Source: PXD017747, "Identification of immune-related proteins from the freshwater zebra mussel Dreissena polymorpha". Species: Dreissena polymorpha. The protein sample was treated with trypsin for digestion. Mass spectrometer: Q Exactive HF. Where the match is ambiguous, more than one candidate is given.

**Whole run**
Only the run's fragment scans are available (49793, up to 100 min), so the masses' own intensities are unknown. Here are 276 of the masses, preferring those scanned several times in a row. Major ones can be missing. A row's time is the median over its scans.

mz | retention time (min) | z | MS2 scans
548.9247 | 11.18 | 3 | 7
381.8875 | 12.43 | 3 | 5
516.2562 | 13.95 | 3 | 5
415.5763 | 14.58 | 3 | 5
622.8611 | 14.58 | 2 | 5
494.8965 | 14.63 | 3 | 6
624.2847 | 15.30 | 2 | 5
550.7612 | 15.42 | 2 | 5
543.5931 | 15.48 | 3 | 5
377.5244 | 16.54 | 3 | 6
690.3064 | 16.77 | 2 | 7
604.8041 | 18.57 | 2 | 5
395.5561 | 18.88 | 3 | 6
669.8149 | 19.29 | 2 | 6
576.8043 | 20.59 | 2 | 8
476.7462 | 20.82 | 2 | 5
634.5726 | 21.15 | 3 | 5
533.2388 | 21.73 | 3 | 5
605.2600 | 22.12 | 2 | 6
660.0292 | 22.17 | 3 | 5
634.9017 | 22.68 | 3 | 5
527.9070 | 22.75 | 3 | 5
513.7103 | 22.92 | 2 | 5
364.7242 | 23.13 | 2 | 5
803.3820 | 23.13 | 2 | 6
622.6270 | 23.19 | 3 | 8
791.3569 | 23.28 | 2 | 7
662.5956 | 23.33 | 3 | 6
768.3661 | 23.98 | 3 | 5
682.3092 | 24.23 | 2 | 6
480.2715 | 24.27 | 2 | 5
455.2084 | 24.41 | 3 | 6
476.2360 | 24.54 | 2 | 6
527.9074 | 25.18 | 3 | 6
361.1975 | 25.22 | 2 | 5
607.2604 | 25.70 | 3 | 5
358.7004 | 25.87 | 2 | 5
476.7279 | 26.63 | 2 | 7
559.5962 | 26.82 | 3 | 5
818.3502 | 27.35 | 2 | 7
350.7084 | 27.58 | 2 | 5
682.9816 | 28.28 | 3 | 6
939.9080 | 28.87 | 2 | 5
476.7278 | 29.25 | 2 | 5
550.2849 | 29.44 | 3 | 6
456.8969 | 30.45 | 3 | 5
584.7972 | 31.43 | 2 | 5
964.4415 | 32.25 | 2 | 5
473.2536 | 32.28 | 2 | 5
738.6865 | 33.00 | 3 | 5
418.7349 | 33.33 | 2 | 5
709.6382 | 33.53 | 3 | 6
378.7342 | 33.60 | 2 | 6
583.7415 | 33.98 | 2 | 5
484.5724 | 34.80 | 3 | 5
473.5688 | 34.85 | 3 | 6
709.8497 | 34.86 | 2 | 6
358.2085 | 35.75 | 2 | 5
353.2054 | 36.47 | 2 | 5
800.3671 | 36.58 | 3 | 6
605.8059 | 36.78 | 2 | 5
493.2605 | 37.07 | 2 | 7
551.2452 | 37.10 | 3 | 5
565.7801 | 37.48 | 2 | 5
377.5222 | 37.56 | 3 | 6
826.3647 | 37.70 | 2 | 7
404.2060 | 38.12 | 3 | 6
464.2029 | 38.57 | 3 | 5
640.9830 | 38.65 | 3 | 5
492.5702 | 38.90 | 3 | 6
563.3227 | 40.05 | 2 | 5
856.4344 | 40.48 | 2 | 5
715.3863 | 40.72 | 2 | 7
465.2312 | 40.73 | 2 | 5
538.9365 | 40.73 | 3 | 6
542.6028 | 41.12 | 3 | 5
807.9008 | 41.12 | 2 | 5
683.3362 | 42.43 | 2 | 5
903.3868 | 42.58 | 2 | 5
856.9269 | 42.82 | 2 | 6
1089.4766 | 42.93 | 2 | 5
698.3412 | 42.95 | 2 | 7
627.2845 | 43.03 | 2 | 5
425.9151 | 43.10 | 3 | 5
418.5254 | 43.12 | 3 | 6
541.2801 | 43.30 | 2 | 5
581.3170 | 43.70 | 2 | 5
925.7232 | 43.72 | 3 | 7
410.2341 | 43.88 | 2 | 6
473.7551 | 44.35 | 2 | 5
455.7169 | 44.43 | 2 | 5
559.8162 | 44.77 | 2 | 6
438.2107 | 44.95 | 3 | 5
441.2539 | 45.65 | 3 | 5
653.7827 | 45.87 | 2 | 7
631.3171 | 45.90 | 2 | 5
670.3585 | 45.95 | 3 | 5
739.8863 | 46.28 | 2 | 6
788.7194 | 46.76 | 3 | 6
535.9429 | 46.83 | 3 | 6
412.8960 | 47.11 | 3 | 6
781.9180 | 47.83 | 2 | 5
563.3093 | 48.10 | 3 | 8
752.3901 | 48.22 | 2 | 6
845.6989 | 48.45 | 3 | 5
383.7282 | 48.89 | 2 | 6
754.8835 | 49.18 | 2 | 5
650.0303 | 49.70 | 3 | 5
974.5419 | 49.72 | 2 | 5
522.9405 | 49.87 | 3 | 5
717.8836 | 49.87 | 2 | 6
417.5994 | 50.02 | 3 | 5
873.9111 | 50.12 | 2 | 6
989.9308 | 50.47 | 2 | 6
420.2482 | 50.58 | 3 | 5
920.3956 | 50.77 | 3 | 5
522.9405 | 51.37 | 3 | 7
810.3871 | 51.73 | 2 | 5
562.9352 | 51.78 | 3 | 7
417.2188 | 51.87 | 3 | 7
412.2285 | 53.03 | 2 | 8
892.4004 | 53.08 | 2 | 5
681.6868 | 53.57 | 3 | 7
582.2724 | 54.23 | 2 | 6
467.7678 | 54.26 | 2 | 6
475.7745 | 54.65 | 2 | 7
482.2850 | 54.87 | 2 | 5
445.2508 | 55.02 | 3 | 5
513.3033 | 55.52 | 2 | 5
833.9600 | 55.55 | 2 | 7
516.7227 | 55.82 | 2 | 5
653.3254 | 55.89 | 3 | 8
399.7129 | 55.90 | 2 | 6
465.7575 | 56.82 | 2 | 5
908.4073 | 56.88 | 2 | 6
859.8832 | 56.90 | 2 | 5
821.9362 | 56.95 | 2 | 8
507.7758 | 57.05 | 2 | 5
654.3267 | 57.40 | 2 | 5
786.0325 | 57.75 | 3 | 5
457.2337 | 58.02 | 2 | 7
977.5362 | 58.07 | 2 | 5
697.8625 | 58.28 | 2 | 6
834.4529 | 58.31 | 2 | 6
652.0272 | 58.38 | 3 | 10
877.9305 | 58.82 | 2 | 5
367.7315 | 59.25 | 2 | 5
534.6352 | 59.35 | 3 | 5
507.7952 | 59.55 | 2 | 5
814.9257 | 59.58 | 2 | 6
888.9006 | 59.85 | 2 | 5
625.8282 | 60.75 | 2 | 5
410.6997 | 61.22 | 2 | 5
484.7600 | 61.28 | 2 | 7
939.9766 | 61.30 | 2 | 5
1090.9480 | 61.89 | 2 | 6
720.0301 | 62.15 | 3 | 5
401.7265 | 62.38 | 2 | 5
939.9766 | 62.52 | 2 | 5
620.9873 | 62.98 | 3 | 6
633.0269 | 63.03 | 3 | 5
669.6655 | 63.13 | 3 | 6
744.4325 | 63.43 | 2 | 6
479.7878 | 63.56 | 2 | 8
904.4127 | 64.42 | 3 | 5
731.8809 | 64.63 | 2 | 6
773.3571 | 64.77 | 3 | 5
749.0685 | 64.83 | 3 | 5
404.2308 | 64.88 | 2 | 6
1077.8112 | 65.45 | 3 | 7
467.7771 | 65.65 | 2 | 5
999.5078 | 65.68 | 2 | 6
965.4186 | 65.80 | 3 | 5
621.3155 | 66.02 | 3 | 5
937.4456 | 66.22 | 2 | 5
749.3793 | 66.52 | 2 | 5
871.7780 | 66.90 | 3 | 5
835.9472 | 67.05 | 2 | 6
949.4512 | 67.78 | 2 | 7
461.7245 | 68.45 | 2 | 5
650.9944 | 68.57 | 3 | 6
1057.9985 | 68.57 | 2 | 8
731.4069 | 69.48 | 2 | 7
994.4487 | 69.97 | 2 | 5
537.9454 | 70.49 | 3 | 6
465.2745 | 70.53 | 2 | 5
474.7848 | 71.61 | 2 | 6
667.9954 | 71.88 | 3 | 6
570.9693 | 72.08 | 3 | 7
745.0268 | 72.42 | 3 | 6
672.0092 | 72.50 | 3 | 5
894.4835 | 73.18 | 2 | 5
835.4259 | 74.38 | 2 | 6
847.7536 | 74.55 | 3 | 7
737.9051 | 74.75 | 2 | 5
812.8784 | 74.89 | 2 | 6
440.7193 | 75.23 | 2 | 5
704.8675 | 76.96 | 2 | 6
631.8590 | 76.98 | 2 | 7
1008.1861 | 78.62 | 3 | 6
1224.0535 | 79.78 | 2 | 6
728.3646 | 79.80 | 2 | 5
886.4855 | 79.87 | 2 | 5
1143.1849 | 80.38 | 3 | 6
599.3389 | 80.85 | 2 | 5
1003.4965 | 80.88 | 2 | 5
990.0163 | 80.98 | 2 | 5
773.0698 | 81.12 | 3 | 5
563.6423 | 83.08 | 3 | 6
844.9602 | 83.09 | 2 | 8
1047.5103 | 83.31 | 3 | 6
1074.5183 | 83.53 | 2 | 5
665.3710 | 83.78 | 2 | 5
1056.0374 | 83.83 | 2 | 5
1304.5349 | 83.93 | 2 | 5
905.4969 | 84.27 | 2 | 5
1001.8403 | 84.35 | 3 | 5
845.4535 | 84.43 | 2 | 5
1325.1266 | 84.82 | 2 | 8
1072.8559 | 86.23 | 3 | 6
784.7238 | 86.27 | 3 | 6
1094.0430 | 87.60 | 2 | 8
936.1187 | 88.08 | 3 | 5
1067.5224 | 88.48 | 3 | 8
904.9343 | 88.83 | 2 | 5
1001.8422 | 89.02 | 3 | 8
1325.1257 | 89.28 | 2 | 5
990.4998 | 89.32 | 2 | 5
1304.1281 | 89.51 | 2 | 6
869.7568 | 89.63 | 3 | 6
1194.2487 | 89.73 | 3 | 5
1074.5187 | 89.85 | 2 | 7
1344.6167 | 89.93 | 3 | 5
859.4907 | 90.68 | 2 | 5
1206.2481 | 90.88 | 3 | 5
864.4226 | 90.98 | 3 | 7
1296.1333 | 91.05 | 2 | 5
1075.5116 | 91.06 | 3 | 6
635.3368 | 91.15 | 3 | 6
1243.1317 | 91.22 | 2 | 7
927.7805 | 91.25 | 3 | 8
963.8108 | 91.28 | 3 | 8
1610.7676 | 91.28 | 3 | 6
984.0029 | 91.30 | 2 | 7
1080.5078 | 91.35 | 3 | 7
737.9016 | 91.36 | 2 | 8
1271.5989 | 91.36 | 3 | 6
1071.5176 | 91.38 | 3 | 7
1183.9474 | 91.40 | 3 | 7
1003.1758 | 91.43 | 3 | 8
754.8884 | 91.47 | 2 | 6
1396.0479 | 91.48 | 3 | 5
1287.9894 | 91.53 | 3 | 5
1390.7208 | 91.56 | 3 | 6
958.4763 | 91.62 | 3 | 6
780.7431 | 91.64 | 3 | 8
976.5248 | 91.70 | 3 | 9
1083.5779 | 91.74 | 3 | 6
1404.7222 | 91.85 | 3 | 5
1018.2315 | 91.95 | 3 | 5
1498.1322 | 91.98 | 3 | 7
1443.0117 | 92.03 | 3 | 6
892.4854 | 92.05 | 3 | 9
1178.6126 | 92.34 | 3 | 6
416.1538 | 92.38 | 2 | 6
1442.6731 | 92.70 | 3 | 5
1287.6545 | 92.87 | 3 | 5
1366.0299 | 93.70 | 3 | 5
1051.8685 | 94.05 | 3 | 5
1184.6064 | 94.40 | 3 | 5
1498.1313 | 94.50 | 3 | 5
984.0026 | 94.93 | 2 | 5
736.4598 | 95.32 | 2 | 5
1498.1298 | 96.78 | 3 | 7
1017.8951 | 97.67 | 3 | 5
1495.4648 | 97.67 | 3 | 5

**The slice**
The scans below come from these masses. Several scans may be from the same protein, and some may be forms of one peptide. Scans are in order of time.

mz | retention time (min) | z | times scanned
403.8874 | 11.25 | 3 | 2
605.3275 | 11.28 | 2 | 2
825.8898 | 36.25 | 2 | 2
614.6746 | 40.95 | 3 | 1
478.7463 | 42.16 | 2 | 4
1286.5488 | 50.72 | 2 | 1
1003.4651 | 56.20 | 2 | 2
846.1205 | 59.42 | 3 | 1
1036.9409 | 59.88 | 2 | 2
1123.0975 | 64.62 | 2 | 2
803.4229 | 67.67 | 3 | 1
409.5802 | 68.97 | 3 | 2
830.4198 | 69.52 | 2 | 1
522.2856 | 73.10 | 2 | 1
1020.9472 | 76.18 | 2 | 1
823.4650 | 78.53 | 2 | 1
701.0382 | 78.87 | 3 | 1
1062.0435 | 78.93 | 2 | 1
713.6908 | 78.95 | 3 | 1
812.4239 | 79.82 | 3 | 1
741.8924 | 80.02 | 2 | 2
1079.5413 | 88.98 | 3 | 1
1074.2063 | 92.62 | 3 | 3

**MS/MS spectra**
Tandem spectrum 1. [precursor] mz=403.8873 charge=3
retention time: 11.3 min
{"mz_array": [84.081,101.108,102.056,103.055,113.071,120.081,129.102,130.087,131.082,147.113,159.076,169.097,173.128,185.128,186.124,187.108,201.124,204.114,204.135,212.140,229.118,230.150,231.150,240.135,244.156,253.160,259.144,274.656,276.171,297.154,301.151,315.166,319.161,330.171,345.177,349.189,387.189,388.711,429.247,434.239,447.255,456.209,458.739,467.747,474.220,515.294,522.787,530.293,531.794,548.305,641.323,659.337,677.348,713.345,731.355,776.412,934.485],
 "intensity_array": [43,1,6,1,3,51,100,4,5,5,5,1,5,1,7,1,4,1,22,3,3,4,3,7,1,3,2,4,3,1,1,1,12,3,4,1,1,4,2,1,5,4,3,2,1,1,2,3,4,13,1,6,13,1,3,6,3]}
Peak assignments: y(1) +K at 147.113, y(2) +G at 204.135, y(3) +D at 319.161, y(4) +K at 447.255, y(5) +T at 548.305, y(5)++ at 274.656, y(6) +E at 677.348, y(7) +V at 776.412, y(7)++ at 388.711, y(9) +GT at 934.485, y(9)++ at 467.747, y(10)++ +K at 531.794, b(2) +FK at 276.171, b(4) +GT at 434.239, y(1)-H2O at 129.102, y(1)-NH3 at 130.087, y(2)-H2O at 186.124, y(2)-NH3 at 187.108, y(3)-H2O at 301.151, y(4)-H2O at 429.247, y(5)-H2O at 530.293, y(6)-H2O at 659.337, y(6)-H2O++ at 330.171, y(9)-H2O++ at 458.739, y(10)-H2O++ at 522.787, b(2)-NH3 at 259.144, b(5)-H2O at 515.294, int(GT-CO) at 131.082, int(GT) at 159.076, int(TV-CO) at 173.128, int(TV) at 201.124, int(TK-H2O) at 212.140, int(VE) at 229.118, int(TK) at 230.150, int(TKD) at 345.177, int(GTVE) at 387.189, int(ETKD) at 474.220, Imm-K-NH3 at 84.081, Imm-K at 101.108, Imm-E at 102.056, Imm-F at 120.081
Assignment: FKGTVETKDGK (prob. 99%)

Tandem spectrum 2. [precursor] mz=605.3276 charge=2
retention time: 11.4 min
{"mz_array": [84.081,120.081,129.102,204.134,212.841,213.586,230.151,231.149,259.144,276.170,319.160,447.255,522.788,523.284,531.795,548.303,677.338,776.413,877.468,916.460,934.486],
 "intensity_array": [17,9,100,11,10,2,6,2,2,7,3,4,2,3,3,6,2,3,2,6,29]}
Same neutral mass as scan 1, at another charge and at about the same time. The peaks in common include scan 1's b(2), y(2), y(3), y(4), y(5), y(7), y(9) and y(10)++.
Peak assignments: y(2) +GK at 204.134, y(3) +D at 319.160, y(4) +K at 447.255, y(5) +T at 548.303, y(7) +VE at 776.413, y(8) +T at 877.468, y(9) +G at 934.486, y(10)++ +K at 531.795, b(2) +FK at 276.170, y(1)-H2O at 129.102, y(10)-H2O++ at 522.788, y(10)-NH3++ at 523.284, b(2)-NH3 at 259.144, int(TK) at 230.151, Imm-K-NH3 at 84.081, Imm-F at 120.081
Assignment: FKGTVETKDGK (prob. 99%)

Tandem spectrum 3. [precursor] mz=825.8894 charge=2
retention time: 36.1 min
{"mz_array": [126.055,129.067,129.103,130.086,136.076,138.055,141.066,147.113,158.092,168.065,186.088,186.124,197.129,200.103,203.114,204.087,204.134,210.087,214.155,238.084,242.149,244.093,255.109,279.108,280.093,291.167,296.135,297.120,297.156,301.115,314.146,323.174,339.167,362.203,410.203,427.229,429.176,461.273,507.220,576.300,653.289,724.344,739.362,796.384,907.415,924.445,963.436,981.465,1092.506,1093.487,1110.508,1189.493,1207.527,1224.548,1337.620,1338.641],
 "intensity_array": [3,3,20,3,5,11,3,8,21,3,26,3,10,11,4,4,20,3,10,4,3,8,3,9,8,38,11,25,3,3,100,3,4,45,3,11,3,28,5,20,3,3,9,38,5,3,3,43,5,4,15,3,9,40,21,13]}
Peak assignments: y(1) +K at 147.113, y(2) +G at 204.134, y(3) +S at 291.167, y(4) +A at 362.203, y(5) +V at 461.273, y(6) +D at 576.300, y(7) +Y at 739.362, y(8) +G at 796.384, y(9) +Q at 924.445, y(10) +G at 981.465, y(11) +E at 1110.508, y(12) +N at 1224.548, b(2) +NA at 186.088, b(3) +Q at 314.146, b(4) +I at 427.229, y(1)-H2O at 129.103, y(1)-NH3 at 130.086, y(2)-H2O at 186.124, y(9)-NH3 at 907.415, y(11)-H2O at 1092.506, y(11)-NH3 at 1093.487, y(12)-NH3 at 1207.527, y(14)-H2O++ at 724.344, b(3)-H2O at 296.135, b(3)-NH3 at 297.120, b(4)-NH3 at 410.203, b(6)-NH3 at 653.289, a(2) at 158.092, int(AQ) at 200.103, int(QI-CO) at 214.155, int(QI) at 242.149, int(NE) at 244.093, int(NEG) at 301.115, int(NEGQ) at 429.176, Imm-Y at 136.076
Assignment: NAQINEGQGYDVASGK (prob. 99%)

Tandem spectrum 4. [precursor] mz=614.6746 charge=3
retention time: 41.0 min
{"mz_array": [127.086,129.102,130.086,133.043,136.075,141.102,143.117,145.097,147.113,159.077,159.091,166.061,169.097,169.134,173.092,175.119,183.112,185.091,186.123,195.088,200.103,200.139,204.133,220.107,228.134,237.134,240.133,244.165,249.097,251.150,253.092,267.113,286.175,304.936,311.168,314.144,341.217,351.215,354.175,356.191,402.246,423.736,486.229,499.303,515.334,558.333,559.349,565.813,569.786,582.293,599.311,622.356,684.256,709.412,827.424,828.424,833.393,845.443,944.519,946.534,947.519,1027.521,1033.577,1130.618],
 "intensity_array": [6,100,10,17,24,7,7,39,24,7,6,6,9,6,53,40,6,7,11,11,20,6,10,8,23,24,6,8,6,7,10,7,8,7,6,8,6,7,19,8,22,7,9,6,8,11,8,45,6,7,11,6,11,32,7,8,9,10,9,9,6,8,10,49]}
Peak assignments: y(1) +K at 147.113, y(2) +G at 204.133, y(5) +K[Carbamidomethyl]AV at 559.349, y(7)++ +AA at 351.215, y(10) +STG at 946.534, y(11) +S at 1033.577, y(12) +P at 1130.618, y(12)++ at 565.813, y(13)++ +I at 622.356, b(2) +TA at 173.092, b(5) +AQN at 486.229, b(6) +I at 599.311, y(1)-H2O at 129.102, y(1)-NH3 at 130.086, y(2)-H2O at 186.123, y(3)-NH3 at 286.175, b(4)-H2O at 354.175, b(6)-NH3 at 582.293, a(2) at 145.097, int(GAA) at 200.103, int(AVG) at 228.134, int(AQN) at 314.144, int(NII) at 341.217, int(QNI) at 356.191
Assignment: TAAQNIIPSSTGAAK[Carbamidomethyl]AVGK (prob. 70%)

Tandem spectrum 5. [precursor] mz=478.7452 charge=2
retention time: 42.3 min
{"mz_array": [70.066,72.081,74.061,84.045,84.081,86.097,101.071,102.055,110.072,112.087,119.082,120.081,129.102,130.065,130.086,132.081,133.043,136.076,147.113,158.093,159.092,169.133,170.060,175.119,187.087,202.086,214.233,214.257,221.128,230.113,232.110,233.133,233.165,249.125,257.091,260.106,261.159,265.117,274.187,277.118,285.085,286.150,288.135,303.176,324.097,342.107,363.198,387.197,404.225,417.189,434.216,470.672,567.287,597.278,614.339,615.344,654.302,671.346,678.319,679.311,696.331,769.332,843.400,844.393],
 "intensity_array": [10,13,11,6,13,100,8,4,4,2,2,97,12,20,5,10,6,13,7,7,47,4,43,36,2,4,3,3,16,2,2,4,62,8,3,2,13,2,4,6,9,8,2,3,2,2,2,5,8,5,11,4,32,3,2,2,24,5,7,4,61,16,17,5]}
Peak assignments: y(1) +R at 175.119, y(2) +Q at 303.176, y(3) +T at 404.225, y(4) +Y at 567.287, y(5) +E at 696.331, y(6) +F at 843.400, b(2) +LF at 261.159, y(1)-NH3 at 158.093, y(2)-NH3 at 286.150, y(3)-NH3 at 387.197, y(5)-H2O at 678.319, a(2) at 233.165, int(TQ) at 230.113, int(FE-CO) at 249.125, int(YT) at 265.117, int(FE) at 277.118, Imm-T at 74.061, Imm-E-H2O at 84.045, Imm-L/I at 86.097, Imm-Q at 101.071, Imm-E at 102.055, Imm-R-NH3 at 112.087, Imm-F at 120.081, Imm-Y at 136.076
Assignment: LFEYTQR (prob. 99%)

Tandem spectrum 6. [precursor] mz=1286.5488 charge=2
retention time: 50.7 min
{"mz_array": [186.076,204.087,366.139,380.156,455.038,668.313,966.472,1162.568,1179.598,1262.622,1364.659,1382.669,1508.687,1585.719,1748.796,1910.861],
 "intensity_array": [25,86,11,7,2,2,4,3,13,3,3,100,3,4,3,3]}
Peak assignments: -
Assignment: no reliable match

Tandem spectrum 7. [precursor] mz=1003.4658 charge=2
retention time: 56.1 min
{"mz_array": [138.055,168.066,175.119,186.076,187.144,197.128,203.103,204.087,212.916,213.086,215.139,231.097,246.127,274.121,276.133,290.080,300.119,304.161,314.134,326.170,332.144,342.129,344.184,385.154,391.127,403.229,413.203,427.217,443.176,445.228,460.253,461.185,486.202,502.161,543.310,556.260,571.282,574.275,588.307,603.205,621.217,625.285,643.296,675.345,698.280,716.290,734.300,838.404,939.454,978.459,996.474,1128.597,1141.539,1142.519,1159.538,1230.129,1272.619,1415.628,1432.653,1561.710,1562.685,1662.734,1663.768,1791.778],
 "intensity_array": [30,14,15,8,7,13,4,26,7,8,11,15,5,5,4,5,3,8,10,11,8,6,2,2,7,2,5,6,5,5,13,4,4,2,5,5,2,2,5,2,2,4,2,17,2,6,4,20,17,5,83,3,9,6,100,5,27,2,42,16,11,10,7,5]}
Peak assignments: y(1) +R at 175.119, y(2) +E at 304.161, y(3) +V at 403.229, y(4) +G at 460.253, y(5) +Q at 588.307, y(6) +S at 675.345, y(7) +Y at 838.404, y(8) +T at 939.454, y(9) +G at 996.474, y(10) +Y at 1159.538, y(11) +I at 1272.619, y(12) +C[Carbamidomethyl] at 1432.653, y(13) +E at 1561.710, y(14) +T at 1662.734, y(15) +E at 1791.778, b(2) +IT at 215.139, b(3) +E at 344.184, b(4) +T at 445.228, b(5) +E at 574.275, b(6) +C[Carbamidomethyl] at 734.300, y(5)-NH3 at 571.282, y(9)-H2O at 978.459, y(10)-H2O at 1141.539, y(10)-NH3 at 1142.519, y(12)-NH3 at 1415.628, b(2)-H2O at 197.128, b(3)-H2O at 326.170, b(4)-H2O at 427.217, b(5)-H2O at 556.260, b(6)-H2O at 716.290, a(2) at 187.144, int(TE-CO) at 203.103, int(TE-H2O) at 213.086, int(TE) at 231.097, int(C[Carbamidomethyl]I-CO) at 246.127, int(C[Carbamidomethyl]I) at 274.121, int(EC[Carbamidomethyl]) at 290.080, int(TET-H2O) at 314.134, int(TET) at 332.144, int(TEC[Carbamidomethyl]) at 391.127, int(TETE) at 461.185
Assignment: ITETEC[Carbamidomethyl]IYGTYSQGVER (prob. 99%)

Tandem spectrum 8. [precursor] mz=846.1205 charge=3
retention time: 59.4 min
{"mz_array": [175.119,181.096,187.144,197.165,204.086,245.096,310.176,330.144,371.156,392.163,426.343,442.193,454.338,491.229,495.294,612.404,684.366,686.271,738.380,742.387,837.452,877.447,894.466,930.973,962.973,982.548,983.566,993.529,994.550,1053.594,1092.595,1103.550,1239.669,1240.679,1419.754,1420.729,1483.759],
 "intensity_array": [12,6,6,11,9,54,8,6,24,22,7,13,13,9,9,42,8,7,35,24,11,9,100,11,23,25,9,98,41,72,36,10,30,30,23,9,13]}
Peak assignments: y(2) +YK at 310.176, y(4) +GK at 495.294, y(6) +NE at 738.380, y(7) +V at 837.452, y(8) +G at 894.466, y(9) +V at 993.529, y(10) +V at 1092.595, y(11) +F at 1239.669, y(13) +PM[Oxidation] at 1483.759, y(13)++ at 742.387, y(18)++ at 962.973, b(4) at 454.338, b(6) +SA at 612.404, b(10) at 982.548, b(11) +A at 1053.594, y(8)-NH3 at 877.447, y(13)-CH4SO at 1419.754, y(18)-CH4SO++ at 930.973, a(4) at 426.343, int(PM[Oxidation]) at 245.096, int(PSAD) at 371.156, int(PM[Oxidation]F) at 392.163, int(PSADA) at 442.193, int(PM[Oxidation]FV) at 491.229, y(11) 13C at 1240.679
Assignment: KVIISAPSADAPM[Oxidation]FVVGVNEGKYK (prob. 99%)

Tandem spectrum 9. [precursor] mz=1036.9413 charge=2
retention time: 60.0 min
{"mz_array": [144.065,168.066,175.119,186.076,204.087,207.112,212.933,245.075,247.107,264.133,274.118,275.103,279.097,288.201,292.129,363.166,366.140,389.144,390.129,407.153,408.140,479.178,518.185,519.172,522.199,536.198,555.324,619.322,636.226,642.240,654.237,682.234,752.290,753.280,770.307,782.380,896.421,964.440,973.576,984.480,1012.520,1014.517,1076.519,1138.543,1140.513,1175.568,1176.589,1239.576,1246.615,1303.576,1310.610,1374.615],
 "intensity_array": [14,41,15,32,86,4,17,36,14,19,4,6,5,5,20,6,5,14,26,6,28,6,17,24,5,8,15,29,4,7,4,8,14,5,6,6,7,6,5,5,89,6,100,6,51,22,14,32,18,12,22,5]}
Peak assignments: y(1) +R at 175.119, y(2) +L at 288.201, y(5) +PSM[Oxidation] at 619.322, y(6) +Y at 782.380, y(7) +N at 896.421, y(9) +PM[Oxidation] at 1140.513, y(10) +Y at 1303.576, y(11) +A at 1374.615, b(2) +QY at 292.129, b(3) +D at 407.153, b(4) +E at 536.198, b(6) +YA at 770.307, y(5)-CH4SO at 555.324, y(9)-CH4SO at 1076.519, y(10)-CH4SO at 1239.576, y(11)-CH4SO at 1310.610, b(2)-H2O at 274.118, b(2)-NH3 at 275.103, b(3)-H2O at 389.144, b(3)-NH3 at 390.129, b(4)-H2O at 518.185, b(4)-NH3 at 519.172, b(5)-NH3 at 682.234, b(6)-H2O at 752.290, b(6)-NH3 at 753.280, a(2) at 264.133, int(YDE) at 408.140, int(DEYA) at 479.178, int(YPM[Oxidation]N) at 522.199
Assignment: QYDEYAYPM[Oxidation]NYPSM[Oxidation]LR (prob. 99%)

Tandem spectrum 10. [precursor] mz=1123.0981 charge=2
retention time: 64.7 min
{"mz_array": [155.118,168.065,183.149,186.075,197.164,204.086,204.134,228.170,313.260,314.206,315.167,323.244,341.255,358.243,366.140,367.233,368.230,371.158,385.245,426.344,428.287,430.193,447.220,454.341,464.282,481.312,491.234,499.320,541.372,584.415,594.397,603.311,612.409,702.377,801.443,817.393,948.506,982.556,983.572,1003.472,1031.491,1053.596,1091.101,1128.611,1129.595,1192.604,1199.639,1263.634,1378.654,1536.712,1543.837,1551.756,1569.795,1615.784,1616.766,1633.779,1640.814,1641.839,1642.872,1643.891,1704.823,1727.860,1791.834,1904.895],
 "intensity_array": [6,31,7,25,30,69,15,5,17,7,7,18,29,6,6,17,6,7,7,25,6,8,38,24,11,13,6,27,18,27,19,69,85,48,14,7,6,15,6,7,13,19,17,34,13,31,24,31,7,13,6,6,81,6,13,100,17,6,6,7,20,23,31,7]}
Relative to scan 8, the neutral mass is about 291.16 Da lighter. Recurring here: that scan's b(4), b(6), b(10) and b(11). Shifted by that mass: that scan's y(4) to 204.134 (y(2) here), y(6) to 447.220 (y(4) here), y(8) to 603.311 (y(6) here), y(9) to 702.377 (y(7) here), y(10) to 801.443 (y(8) here).
Peak assignments: y(2) +GK at 204.134, y(4) +NE at 447.220, y(6) +GV at 603.311, y(7) +V at 702.377, y(8) +V at 801.443, y(9) +F at 948.506, y(11) +PM[Oxidation] at 1192.604, y(12) +A at 1263.634, y(13) +D at 1378.654, y(15) +SA at 1536.712, y(16) +P at 1633.779, y(16)++ at 817.393, y(17) +A at 1704.823, y(18) +S at 1791.834, b(2) +KV at 228.170, b(3) +I at 341.255, b(4) +I at 454.341, b(5) +S at 541.372, b(6) +A at 612.409, b(10) at 982.556, b(11) +A at 1053.596, b(15) at 1543.837, b(16) +V at 1642.872, y(3)-H2O at 315.167, y(4)-NH3 at 430.193, y(11)-CH4SO at 1128.611, y(12)-CH4SO at 1199.639, y(16)-CH4SO at 1569.795, y(16)-H2O at 1615.784, y(16)-NH3 at 1616.766, y(18)-CH4SO at 1727.860, b(3)-H2O at 323.244, b(6)-H2O at 594.397, a(3) at 313.260, a(4) at 426.344, a(6) at 584.415, precursor-CH4SO++ at 1091.101, int(IIS) at 314.206, int(PSAD) at 371.158, int(IISA) at 385.245, int(PM[Oxidation]FV) at 491.234
Assignment: KVIISAPSADAPM[Oxidation]FVVGVNEGK (prob. 99%)

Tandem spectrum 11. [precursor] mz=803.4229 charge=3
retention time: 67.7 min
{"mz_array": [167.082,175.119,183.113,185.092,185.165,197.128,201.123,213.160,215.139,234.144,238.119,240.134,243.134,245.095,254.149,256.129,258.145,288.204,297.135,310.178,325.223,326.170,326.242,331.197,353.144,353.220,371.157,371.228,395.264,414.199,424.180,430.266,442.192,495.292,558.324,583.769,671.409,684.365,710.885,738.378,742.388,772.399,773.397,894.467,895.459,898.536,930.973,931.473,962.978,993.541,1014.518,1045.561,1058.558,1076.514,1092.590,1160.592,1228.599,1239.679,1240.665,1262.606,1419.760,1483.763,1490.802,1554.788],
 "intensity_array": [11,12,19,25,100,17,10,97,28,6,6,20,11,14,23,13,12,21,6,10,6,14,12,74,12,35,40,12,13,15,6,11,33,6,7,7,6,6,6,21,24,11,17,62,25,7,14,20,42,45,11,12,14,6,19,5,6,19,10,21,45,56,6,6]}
Relative to scan 8, this peptide measures about 128.09 Da lighter. Shared peaks include scan 8's y(6), y(8), y(9), y(10), y(11), y(13), y(13)++ and y(18)++. Shifted by that mass: that scan's b(4) to 326.242 (b(3) here).
Peak assignments: y(2) +YK at 310.178, y(4) +GK at 495.292, y(6) +NE at 738.378, y(8) +GV at 894.467, y(9) +V at 993.541, y(10) +V at 1092.590, y(11) +F at 1239.679, y(13) +PM[Oxidation] at 1483.763, y(13)++ at 742.388, y(14) +A at 1554.788, y(18)++ at 962.978, b(2) +VI at 213.160, b(3) +I at 326.242, y(13)-CH4SO at 1419.760, y(14)-CH4SO at 1490.802, y(18)-CH4SO++ at 930.973, b(4)-H2O at 395.264, a(2) at 185.165, int(PS-H2O) at 167.082, int(IS-H2O) at 183.113, int(PS) at 185.092, int(IS) at 201.123, int(SAP-H2O) at 238.119, int(PM[Oxidation]) at 245.095, int(SAP) at 256.129, int(PSAD) at 371.157, int(PSADA) at 442.192, y(18)-CH4SO++ 13C at 931.473
Assignment: VIISAPSADAPM[Oxidation]FVVGVNEGKYK (prob. 99%)

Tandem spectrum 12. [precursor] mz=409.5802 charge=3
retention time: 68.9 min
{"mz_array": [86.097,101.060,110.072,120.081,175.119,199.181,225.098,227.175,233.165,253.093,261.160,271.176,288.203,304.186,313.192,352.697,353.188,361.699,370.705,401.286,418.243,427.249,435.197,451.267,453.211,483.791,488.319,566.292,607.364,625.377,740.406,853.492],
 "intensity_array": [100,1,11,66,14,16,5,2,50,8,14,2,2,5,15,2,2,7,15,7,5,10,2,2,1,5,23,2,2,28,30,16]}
Peak assignments: y(1) +R at 175.119, y(2) +L at 288.203, y(3) +I at 401.286, y(4) +S at 488.319, y(5) +H at 625.377, y(5)++ at 313.192, y(6) +D at 740.406, y(6)++ at 370.705, y(7) +I at 853.492, y(7)++ at 427.249, y(8)++ +I at 483.791, b(2) +LF at 261.160, y(2)-NH3 at 271.176, y(5)-H2O at 607.364, y(5)-H2O++ at 304.186, y(6)-H2O++ at 361.699, y(7)-H2O++ at 418.243, a(2) at 233.165, int(II-CO) at 199.181, int(HS) at 225.098, int(II) at 227.175, int(DH) at 253.093, int(HSIL) at 451.267, int(IDHS) at 453.211, Imm-L/I at 86.097, Imm-H at 110.072, Imm-F at 120.081
Assignment: LFIIDHSILR (prob. 99%)

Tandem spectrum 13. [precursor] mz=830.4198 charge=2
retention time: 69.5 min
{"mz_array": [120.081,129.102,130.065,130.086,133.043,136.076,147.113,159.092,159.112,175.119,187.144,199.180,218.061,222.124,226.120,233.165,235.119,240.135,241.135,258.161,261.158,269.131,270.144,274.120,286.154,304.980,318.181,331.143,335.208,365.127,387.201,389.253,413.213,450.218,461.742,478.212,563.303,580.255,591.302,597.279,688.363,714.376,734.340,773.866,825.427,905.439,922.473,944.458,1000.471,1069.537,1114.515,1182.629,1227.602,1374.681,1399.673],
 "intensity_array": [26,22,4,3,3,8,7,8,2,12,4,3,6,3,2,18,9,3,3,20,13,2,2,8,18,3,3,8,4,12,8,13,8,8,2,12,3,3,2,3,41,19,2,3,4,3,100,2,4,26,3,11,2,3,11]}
Peak assignments: y(1) +R at 175.119, y(3) +IT at 389.253, y(6) +PSD at 688.363, y(7) +H at 825.427, y(7)++ at 413.213, y(8) +P at 922.473, y(8)++ at 461.742, y(10) +LF at 1182.629, y(12) +GC[Carbamidomethyl] at 1399.673, y(13)++ +F at 773.866, b(2) +IF at 261.158, b(3) +G at 318.181, b(4) +C[Carbamidomethyl] at 478.212, b(5) +L at 591.302, b(9) at 1069.537, y(2)-H2O at 258.161, y(8)-NH3 at 905.439, a(2) at 233.165, a(4) at 450.218, a(5) at 563.303, int(GC[Carbamidomethyl]) at 218.061, int(PH) at 235.119, int(C[Carbamidomethyl]L) at 274.120, int(GC[Carbamidomethyl]L) at 331.143, int(FGC[Carbamidomethyl]) at 365.127, Imm-F at 120.081, Imm-C(cam) at 133.043
Assignment: IFGC[Carbamidomethyl]LFPHPSDITR (prob. 99%)

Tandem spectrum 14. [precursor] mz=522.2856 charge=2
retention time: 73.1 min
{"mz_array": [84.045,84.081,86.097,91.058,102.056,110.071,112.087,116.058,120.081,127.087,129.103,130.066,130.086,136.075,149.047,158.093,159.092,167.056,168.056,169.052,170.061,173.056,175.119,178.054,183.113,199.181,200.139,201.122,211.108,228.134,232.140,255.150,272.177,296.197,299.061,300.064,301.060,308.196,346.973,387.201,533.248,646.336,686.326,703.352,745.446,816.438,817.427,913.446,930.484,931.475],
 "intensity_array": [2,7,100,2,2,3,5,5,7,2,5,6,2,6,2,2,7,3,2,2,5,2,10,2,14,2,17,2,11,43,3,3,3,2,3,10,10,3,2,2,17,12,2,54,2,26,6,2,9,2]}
Peak assignments: y(1) +R at 175.119, y(2) +G at 232.140, y(5) +N[Ammonia-loss]GF at 533.248, y(6) +I at 646.336, y(7) +G at 703.352, y(8) +I at 816.438, y(9) +N at 930.484, b(2) +IN at 228.134, y(1)-NH3 at 158.093, y(7)-NH3 at 686.326, y(9)-NH3 at 913.446, b(2)-NH3 at 211.108, a(2) at 200.139, Imm-L/I at 86.097, Imm-R-NH3 at 112.087, Imm-F at 120.081
Assignment: INIGIN[Ammonia-loss]GFGR (prob. 70%)

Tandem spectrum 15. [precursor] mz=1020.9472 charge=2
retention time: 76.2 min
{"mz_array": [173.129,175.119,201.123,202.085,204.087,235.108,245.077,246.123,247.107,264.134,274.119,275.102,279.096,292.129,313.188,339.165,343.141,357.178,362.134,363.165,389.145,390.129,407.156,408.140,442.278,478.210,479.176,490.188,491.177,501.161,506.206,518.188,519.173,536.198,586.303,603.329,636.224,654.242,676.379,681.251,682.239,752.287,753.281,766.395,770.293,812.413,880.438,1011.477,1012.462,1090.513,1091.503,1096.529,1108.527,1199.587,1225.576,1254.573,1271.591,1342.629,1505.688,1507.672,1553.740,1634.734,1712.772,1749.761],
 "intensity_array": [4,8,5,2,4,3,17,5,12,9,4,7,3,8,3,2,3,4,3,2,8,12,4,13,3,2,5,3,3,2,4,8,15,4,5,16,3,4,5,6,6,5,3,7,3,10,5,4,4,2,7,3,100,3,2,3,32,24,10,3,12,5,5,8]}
Relative to scan 9, this peptide measures about 31.99 Da lighter. Shared peaks include scan 9's b(2), b(3), b(4), b(6) and y(1). Moved by the same mass: that scan's y(9) to 1108.527, y(10) to 1271.591, y(11) to 1342.629.
Peak assignments: y(1) +R at 175.119, y(5) at 603.329, y(6) +Y at 766.395, y(7) +N at 880.438, y(8) +M at 1011.477, y(9) +P at 1108.527, y(10) +Y at 1271.591, y(11) +A at 1342.629, y(12) +Y at 1505.688, y(13) +E at 1634.734, y(14) +D at 1749.761, b(2) +QY at 292.129, b(3) +D at 407.156, b(4) +E at 536.198, b(6) +YA at 770.293, y(5)-NH3 at 586.303, y(9)-H2O at 1090.513, y(9)-NH3 at 1091.503, y(10)-NH3 at 1254.573, b(2)-H2O at 274.119, b(2)-NH3 at 275.102, b(3)-H2O at 389.145, b(3)-NH3 at 390.129, b(4)-H2O at 518.188, b(4)-NH3 at 519.173, b(5)-H2O at 681.251, b(5)-NH3 at 682.239, b(6)-H2O at 752.287, a(2) at 264.134, int(YA) at 235.108, int(DE) at 245.077, int(YD) at 279.096, int(PMN) at 343.141, int(YDE) at 408.140, int(DEYA) at 479.176, int(YPMN) at 506.206
Assignment: QYDEYAYPMNYPSMLR (prob. 99%)

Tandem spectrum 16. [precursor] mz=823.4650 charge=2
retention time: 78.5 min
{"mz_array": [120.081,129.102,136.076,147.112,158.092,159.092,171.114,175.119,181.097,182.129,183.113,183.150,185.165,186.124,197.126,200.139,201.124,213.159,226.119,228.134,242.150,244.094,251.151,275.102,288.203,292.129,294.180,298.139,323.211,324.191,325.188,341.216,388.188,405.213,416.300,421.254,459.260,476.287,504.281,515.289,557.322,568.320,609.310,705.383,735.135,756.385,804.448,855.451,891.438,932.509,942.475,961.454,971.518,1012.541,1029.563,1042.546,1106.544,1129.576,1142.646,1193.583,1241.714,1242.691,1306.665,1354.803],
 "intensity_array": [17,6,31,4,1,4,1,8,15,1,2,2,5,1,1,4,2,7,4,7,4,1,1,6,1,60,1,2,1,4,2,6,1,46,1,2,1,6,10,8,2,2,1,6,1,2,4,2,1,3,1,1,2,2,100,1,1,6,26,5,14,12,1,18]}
Peak assignments: y(1) +R at 175.119, y(3) +FV at 421.254, y(4) +F at 568.320, y(5) +H at 705.383, y(6) +V at 804.448, y(7) +Q at 932.509, y(8) +P at 1029.563, y(8)++ at 515.289, y(9) +I at 1142.646, y(10) +V at 1241.714, y(11) +L at 1354.803, b(2) +YQ at 292.129, b(3) +L at 405.213, b(4) +V at 504.281, y(1)-NH3 at 158.092, y(8)-NH3 at 1012.541, b(2)-NH3 at 275.102, b(3)-NH3 at 388.188, a(4) at 476.287, int(LV-CO) at 185.165, int(QV-CO) at 200.139, int(LV) at 213.159, int(PQ) at 226.119, int(QV) at 228.134, int(QL) at 242.150, int(PQV) at 325.188, int(QLV) at 341.216, int(PQVHF) at 609.310, int(PQVHFF) at 756.385, Imm-F at 120.081, Imm-Y at 136.076
Assignment: YQLVIPQVHFFVR (prob. 99%)

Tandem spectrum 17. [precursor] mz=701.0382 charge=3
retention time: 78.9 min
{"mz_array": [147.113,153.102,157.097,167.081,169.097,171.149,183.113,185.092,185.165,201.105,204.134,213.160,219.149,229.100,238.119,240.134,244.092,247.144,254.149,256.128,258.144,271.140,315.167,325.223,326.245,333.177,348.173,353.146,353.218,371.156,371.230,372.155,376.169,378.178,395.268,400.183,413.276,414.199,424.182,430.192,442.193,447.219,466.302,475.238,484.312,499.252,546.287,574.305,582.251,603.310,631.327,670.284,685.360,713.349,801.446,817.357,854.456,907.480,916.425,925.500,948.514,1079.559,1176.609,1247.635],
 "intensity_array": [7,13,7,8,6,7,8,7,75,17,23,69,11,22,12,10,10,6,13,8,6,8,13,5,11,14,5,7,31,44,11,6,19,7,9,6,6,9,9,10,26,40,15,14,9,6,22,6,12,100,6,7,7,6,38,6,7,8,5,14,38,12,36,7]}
Compared with scan 10, this peptide measures about 144.09 Da lighter. Recurring here: that scan's y(2), y(4), y(6), y(8) and y(9).
Peak assignments: y(1) +K at 147.113, y(2) +G at 204.134, y(3) +E at 333.177, y(4) +N at 447.219, y(5) +V at 546.287, y(6) +G at 603.310, y(8) +VV at 801.446, y(9) +F at 948.514, y(10) +M at 1079.559, y(11) +P at 1176.609, y(12) +A at 1247.635, b(2) +VI at 213.160, b(3) +I at 326.245, b(4) +S at 413.276, b(5) +A at 484.312, b(9) at 854.456, b(10) +A at 925.500, y(3)-H2O at 315.167, y(4)-NH3 at 430.192, b(4)-H2O at 395.268, b(5)-H2O at 466.302, b(10)-H2O at 907.480, a(2) at 185.165, int(VG) at 157.097, int(PS-H2O) at 167.081, int(AP) at 169.097, int(PS) at 185.092, int(PM-CO) at 201.105, int(FV-CO) at 219.149, int(PM) at 229.100, int(SAP-H2O) at 238.119, int(NE) at 244.092, int(FV) at 247.144, int(SAP) at 256.128, int(GVN) at 271.140, int(PSAD) at 371.156, int(PMF) at 376.169, int(GVNE) at 400.183, int(PSADA) at 442.193, int(PMFV) at 475.238, int(PMFVV) at 574.305, int(PMFVVG) at 631.327
Assignment: VIISAPSADAPMFVVGVNEGK (prob. 99%)

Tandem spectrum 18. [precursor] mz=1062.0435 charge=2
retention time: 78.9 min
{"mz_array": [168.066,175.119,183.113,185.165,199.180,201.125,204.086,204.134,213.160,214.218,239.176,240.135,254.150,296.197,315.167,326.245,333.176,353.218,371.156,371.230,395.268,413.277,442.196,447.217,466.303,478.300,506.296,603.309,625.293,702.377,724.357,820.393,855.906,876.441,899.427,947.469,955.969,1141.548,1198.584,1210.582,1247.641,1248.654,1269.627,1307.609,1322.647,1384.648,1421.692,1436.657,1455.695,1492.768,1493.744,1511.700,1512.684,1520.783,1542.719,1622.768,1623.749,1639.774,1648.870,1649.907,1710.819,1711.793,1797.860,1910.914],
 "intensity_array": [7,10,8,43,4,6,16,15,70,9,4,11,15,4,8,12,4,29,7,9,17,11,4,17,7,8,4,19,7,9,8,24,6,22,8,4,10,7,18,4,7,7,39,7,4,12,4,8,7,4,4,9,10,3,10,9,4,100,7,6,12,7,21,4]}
Relative to scan 17, the neutral mass is about 21.98 Da heavier. Recurring here: that scan's b(2), b(3), b(4), y(2), y(3), y(4), y(6) and y(12). Moved by the same mass: scan 17's b(9) to 876.441, b(10) to 947.469.
Peak assignments: y(2) +GK at 204.134, y(3) +E at 333.176, y(4) +N at 447.217, y(6) +GV at 603.309, y(7) +V at 702.377, y(12) at 1247.641, y(13) +D[Cation:Na] at 1384.648, y(14) +A at 1455.695, y(15) +S at 1542.719, y(16) +P at 1639.774, y(16)++ at 820.393, y(17) +A at 1710.819, y(17)++ at 855.906, y(18) +S at 1797.860, y(18)++ at 899.427, y(19) +I at 1910.914, y(19)++ at 955.969, b(2) +VI at 213.160, b(3) +I at 326.245, b(4) +S at 413.277, b(9) at 876.441, b(10) +A at 947.469, b(13) +PMF at 1322.647, b(14) +V at 1421.692, b(15) +V at 1520.783, y(3)-H2O at 315.167, y(16)-NH3 at 1622.768, b(4)-H2O at 395.268, b(5)-H2O at 466.303, a(2) at 185.165, int(IS-H2O) at 183.113, int(IS) at 201.125, y(12) 13C at 1248.654
Assignment: VIISAPSADAPMFVVGVNEGK with a sodium ion in place of a proton (+21.982 Da) (unlocalised) (prob. 90%)

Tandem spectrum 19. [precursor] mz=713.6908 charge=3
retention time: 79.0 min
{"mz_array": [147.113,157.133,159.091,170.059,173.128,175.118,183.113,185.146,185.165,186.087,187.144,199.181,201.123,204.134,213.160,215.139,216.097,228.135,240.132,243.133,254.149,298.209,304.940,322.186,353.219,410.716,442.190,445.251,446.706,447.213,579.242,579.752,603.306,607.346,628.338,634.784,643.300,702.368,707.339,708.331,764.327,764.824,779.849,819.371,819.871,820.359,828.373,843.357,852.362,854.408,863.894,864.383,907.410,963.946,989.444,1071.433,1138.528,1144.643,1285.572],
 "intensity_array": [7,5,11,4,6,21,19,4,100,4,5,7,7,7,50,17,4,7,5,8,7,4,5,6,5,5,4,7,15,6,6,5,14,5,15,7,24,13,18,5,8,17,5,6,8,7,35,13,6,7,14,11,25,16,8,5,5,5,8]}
Compared with scan 17, this peptide measures about 37.96 Da heavier. The peaks in common include that scan's b(2), y(1), y(2), y(4) and y(6).
Peak assignments: y(1) +K at 147.113, y(2) +G at 204.134, y(4) +NE at 447.213, y(6) +GV at 603.306, y(7) +V at 702.368, y(15)++ at 779.849, y(16)++ +P at 828.373, y(17)++ +A at 863.894, y(18)++ +S at 907.410, y(19)++ +I at 963.946, b(2) +VI at 213.160, y(16)-H2O++ at 819.371, y(16)-NH3++ at 819.871, a(2) at 185.165, int(IS-CO) at 173.128, int(IS-H2O) at 183.113, int(IS) at 201.123
Assignment: VIISAPSADAPMFVVGVNEGK with a potassium ion in place of a proton (+37.956 Da) (unlocalised) (prob. 90%)

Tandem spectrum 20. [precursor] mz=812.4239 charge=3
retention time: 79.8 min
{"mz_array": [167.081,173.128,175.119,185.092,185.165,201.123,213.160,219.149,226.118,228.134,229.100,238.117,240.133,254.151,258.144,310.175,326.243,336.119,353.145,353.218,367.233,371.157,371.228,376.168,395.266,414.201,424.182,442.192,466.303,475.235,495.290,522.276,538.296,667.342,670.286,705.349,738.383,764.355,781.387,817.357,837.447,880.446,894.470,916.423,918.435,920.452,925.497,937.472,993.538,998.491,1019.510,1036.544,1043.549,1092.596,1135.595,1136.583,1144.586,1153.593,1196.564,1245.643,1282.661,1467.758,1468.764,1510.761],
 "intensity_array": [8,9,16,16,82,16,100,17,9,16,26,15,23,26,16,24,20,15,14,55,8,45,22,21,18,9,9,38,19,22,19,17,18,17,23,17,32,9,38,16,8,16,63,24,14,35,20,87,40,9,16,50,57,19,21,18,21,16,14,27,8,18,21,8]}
Against scan 11, the neutral mass is about 27.00 Da heavier. The peaks in common include scan 11's b(2), b(3) and y(2). Shifted by that mass: scan 11's y(13) to 1510.761.
Peak assignments: y(2) +YK at 310.175, y(4) +GK[Carbamyl] at 538.296, y(5) +E at 667.342, y(6) +N at 781.387, y(7) +V at 880.446, y(8) +G at 937.472, y(9) +V at 1036.544, y(10) +V at 1135.595, y(11) +F at 1282.661, y(13) +PM at 1510.761, b(2) +VI at 213.160, b(3) +I at 326.243, b(10) at 925.497, b(12) +PM at 1153.593, y(6)-NH3 at 764.355, y(8)-NH3 at 920.452, y(9)-NH3 at 1019.510, b(4)-H2O at 395.266, b(5)-H2O at 466.303, b(22)-NH3++ at 1136.583, a(2) at 185.165, int(PS-H2O) at 167.081, int(IS-CO) at 173.128, int(PS) at 185.092, int(IS) at 201.123, int(PM) at 229.100, int(PSAD) at 371.157, int(PMF) at 376.168, int(PSADA) at 442.192, int(PMFV) at 475.235
Assignment: VIISAPSADAPMFVVGVNEGK[Carbamyl]YK (prob. 90%)

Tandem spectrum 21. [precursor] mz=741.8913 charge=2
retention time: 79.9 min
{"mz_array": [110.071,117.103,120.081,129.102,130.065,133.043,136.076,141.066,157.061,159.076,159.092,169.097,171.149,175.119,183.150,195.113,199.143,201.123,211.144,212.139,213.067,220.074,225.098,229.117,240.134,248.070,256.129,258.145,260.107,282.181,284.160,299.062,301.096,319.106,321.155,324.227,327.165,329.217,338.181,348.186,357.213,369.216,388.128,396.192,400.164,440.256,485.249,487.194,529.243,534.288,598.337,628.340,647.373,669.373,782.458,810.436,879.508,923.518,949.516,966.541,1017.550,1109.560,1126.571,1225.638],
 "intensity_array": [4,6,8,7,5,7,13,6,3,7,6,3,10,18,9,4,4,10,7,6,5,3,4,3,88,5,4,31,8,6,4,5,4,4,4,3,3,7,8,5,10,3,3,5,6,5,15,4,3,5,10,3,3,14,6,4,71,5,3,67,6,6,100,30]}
Peak assignments: y(1) +R at 175.119, y(2) +Y at 338.181, y(3) +F at 485.249, y(4) +L at 598.337, y(5) +A at 669.373, y(6) +I at 782.458, y(7) +P at 879.508, y(7)++ at 440.256, y(8) +S at 966.541, y(9) +C[Carbamidomethyl] at 1126.571, y(10) +V at 1225.638, b(2) +GT at 159.076, b(3) +V at 258.145, b(4) +V at 357.213, y(2)-NH3 at 321.155, y(8)-NH3 at 949.516, b(2)-H2O at 141.066, b(3)-H2O at 240.134, a(4) at 329.217, int(VV-CO) at 171.149, int(PI-CO) at 183.150, int(VV) at 199.143, int(TV) at 201.123, int(PI) at 211.144, int(C[Carbamidomethyl]S-CO) at 220.074, int(C[Carbamidomethyl]S) at 248.070, int(VC[Carbamidomethyl]) at 260.107, int(PIA) at 282.181, int(SPIA) at 369.216, Imm-F at 120.081, Imm-C(cam) at 133.043, Imm-Y at 136.076
Assignment: GTVVC[Carbamidomethyl]SPIALFYR (prob. 99%)

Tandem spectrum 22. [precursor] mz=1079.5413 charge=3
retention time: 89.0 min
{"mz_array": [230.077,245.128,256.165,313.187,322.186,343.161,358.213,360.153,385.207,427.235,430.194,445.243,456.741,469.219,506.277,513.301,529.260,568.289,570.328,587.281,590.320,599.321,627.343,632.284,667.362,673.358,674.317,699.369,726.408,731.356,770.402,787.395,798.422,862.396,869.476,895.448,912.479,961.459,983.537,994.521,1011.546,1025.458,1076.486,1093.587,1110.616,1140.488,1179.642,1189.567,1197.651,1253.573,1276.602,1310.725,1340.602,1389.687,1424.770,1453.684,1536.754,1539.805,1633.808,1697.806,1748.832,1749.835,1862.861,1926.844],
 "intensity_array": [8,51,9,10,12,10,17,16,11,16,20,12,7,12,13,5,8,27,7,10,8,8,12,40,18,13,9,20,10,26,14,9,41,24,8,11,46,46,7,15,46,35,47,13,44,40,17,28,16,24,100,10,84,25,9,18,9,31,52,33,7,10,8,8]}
Peak assignments: y(2) +FR at 322.186, y(3) +M[Oxidation] at 469.219, y(4) +Y at 632.284, y(5) +V at 731.356, y(6) +M at 862.396, y(7) +Y at 1025.458, y(8) +D at 1140.488, y(9) +L at 1253.573, y(10) +S at 1340.602, y(11) +I at 1453.684, y(13) +PF at 1697.806, y(15) +ND at 1926.844, b(3) +AAL at 256.165, b(4) +E at 385.207, b(5) +K at 513.301, b(6) +G at 570.328, b(7) +E at 699.369, b(8) +V at 798.422, b(9) +N at 912.479, b(9)++ at 456.741, b(10) +V at 1011.546, b(10)++ at 506.277, b(11) +V at 1110.616, b(12) +S at 1197.651, b(12)++ at 599.321, b(13) +I at 1310.725, b(14) +N at 1424.770, b(15) +D at 1539.805, b(15)++ at 770.402, y(4)-CH4SO at 568.289, y(7)-CH4SO at 961.459, y(8)-CH4SO at 1076.486, y(9)-CH4SO at 1189.567, y(10)-CH4SO at 1276.602, y(11)-CH4SO at 1389.687, y(12)-CH4SO at 1536.754, y(13)-CH4SO at 1633.808, y(14)-CH4SO at 1748.832, b(9)-NH3 at 895.448, b(10)-NH3 at 994.521, b(11)-NH3 at 1093.587, b(12)-H2O at 1179.642, b(12)-H2O++ at 590.320, int(ND) at 230.077, int(PF) at 245.128, int(VNV) at 313.187, int(EVN) at 343.161, int(PFI) at 358.213, int(DPF) at 360.153, int(SIND) at 430.194, int(PFIS) at 445.243, int(PFISLD) at 673.358, y(14)-CH4SO 13C at 1749.835
Assignment: AALEKGEVNVVSINDPFISLDYMVYM[Oxidation]FR (prob. 99%)

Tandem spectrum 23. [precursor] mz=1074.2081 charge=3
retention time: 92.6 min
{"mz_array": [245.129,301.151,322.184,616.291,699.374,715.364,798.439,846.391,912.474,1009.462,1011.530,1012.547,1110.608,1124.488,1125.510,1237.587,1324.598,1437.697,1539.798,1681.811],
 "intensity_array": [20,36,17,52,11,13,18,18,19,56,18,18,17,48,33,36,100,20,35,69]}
Against scan 22, the neutral mass is about 16.00 Da lighter. Shared peaks include that scan's b(7), b(8), b(9), b(10), b(11), b(15) and y(2). Moved by the same mass: scan 22's y(4) to 616.291, y(5) to 715.364, y(6) to 846.391, y(7) to 1009.462, y(8) to 1124.488.
Peak assignments: y(2) +FR at 322.184, y(4) +YM at 616.291, y(5) +V at 715.364, y(6) +M at 846.391, y(7) +Y at 1009.462, y(8) +D at 1124.488, y(9) +L at 1237.587, y(10) +S at 1324.598, y(11) +I at 1437.697, y(13) +PF at 1681.811, b(7) at 699.374, b(8) +V at 798.439, b(9) +N at 912.474, b(10) +V at 1011.530, b(11) +V at 1110.608, b(15) at 1539.798, int(PF) at 245.129
Assignment: AALEKGEVNVVSINDPFISLDYMVYMFR (prob. 99%)

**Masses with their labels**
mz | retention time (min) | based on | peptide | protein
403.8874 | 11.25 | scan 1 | FKGTVETKDGK | Glyceraldehyde-3-phosphate dehydrogenase (A0A9D4GTI0)
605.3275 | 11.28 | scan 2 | FKGTVETKDGK | Glyceraldehyde-3-phosphate dehydrogenase (A0A9D4GTI0)
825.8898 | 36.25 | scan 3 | NAQINEGQGYDVASGK | C1q domain-containing protein (A0A9D4DWS0)
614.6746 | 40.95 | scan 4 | TAAQNIIPSSTGAAK[Carbamidomethyl]AVGK (uncertain) | Glyceraldehyde-3-phosphate dehydrogenase (A0A9D4GTI0), if the peptide is right
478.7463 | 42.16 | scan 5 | LFEYTQR | Lipoxygenase domain-containing protein (A0A9D4S276)
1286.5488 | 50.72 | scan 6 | no label | -
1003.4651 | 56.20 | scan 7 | ITETEC[Carbamidomethyl]IYGTYSQGVER | Lipoxygenase domain-containing protein (A0A9D4S276)
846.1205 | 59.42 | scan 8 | KVIISAPSADAPM[Oxidation]FVVGVNEGKYK | Glyceraldehyde-3-phosphate dehydrogenase (A0A9D4GTI0)
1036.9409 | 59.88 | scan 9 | QYDEYAYPM[Oxidation]NYPSM[Oxidation]LR | Lipoxygenase domain-containing protein (A0A9D4S276)
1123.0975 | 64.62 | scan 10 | KVIISAPSADAPM[Oxidation]FVVGVNEGK | Glyceraldehyde-3-phosphate dehydrogenase (A0A9D4GTI0)
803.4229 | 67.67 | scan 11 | VIISAPSADAPM[Oxidation]FVVGVNEGKYK | Glyceraldehyde-3-phosphate dehydrogenase (A0A9D4GTI0)
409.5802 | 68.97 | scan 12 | LFIIDHSILR | Lipoxygenase domain-containing protein (A0A9D4S276)
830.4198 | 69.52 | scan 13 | IFGC[Carbamidomethyl]LFPHPSDITR | Lipoxygenase domain-containing protein (A0A9D4S276)
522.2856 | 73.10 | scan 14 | INIGIN[Ammonia-loss]GFGR (uncertain) | Glyceraldehyde-3-phosphate dehydrogenase (A0A9D4GTI0), if the peptide is right
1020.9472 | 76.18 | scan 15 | QYDEYAYPMNYPSMLR | Lipoxygenase domain-containing protein (A0A9D4S276)
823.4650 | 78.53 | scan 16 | YQLVIPQVHFFVR | a variant or close relative of C1q domain-containing protein (A0A9D4DWS0)
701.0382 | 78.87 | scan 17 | VIISAPSADAPMFVVGVNEGK | Glyceraldehyde-3-phosphate dehydrogenase (A0A9D4GTI0)
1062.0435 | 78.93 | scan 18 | VIISAPSADAPMFVVGVNEGK with a sodium ion in place of a proton (+21.982 Da); the site is not settled | Glyceraldehyde-3-phosphate dehydrogenase (A0A9D4GTI0)
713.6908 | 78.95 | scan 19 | VIISAPSADAPMFVVGVNEGK with a potassium ion in place of a proton (+37.956 Da); the site is not settled | Glyceraldehyde-3-phosphate dehydrogenase (A0A9D4GTI0)
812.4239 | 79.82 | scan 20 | VIISAPSADAPMFVVGVNEGK[Carbamyl]YK | Glyceraldehyde-3-phosphate dehydrogenase (A0A9D4GTI0)
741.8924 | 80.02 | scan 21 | GTVVC[Carbamidomethyl]SPIALFYR | Lipoxygenase domain-containing protein (A0A9D4S276)
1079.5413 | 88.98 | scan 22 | AALEKGEVNVVSINDPFISLDYMVYM[Oxidation]FR | Glyceraldehyde-3-phosphate dehydrogenase (A0A9D4GTI0)
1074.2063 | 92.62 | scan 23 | AALEKGEVNVVSINDPFISLDYMVYMFR | Glyceraldehyde-3-phosphate dehydrogenase (A0A9D4GTI0)

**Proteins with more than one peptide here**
- Scans 1, 2, 8, 10, 11, 17, 18, 19, 20, 22 and 23: 6 peptides of Glyceraldehyde-3-phosphate dehydrogenase (DPMN_123012, A0A9D4GTI0). These scans cover residues 21-48, 56-66 and 118-141 of its 337 residues. Scans 4 and 14 may belong here too.
- Scans 3 and 16: 2 peptides of C1q domain-containing protein (DPMN_190403, A0A9D4DWS0) or of its close relatives.
- Scans 5, 7, 9, 12, 13, 15 and 21: 6 peptides of Lipoxygenase domain-containing protein (DPMN_013206, A0A9D4S276). These scans cover residues 36-52, 93-99, 148-161, 216-225, 232-244 and 492-507 of its 607 residues.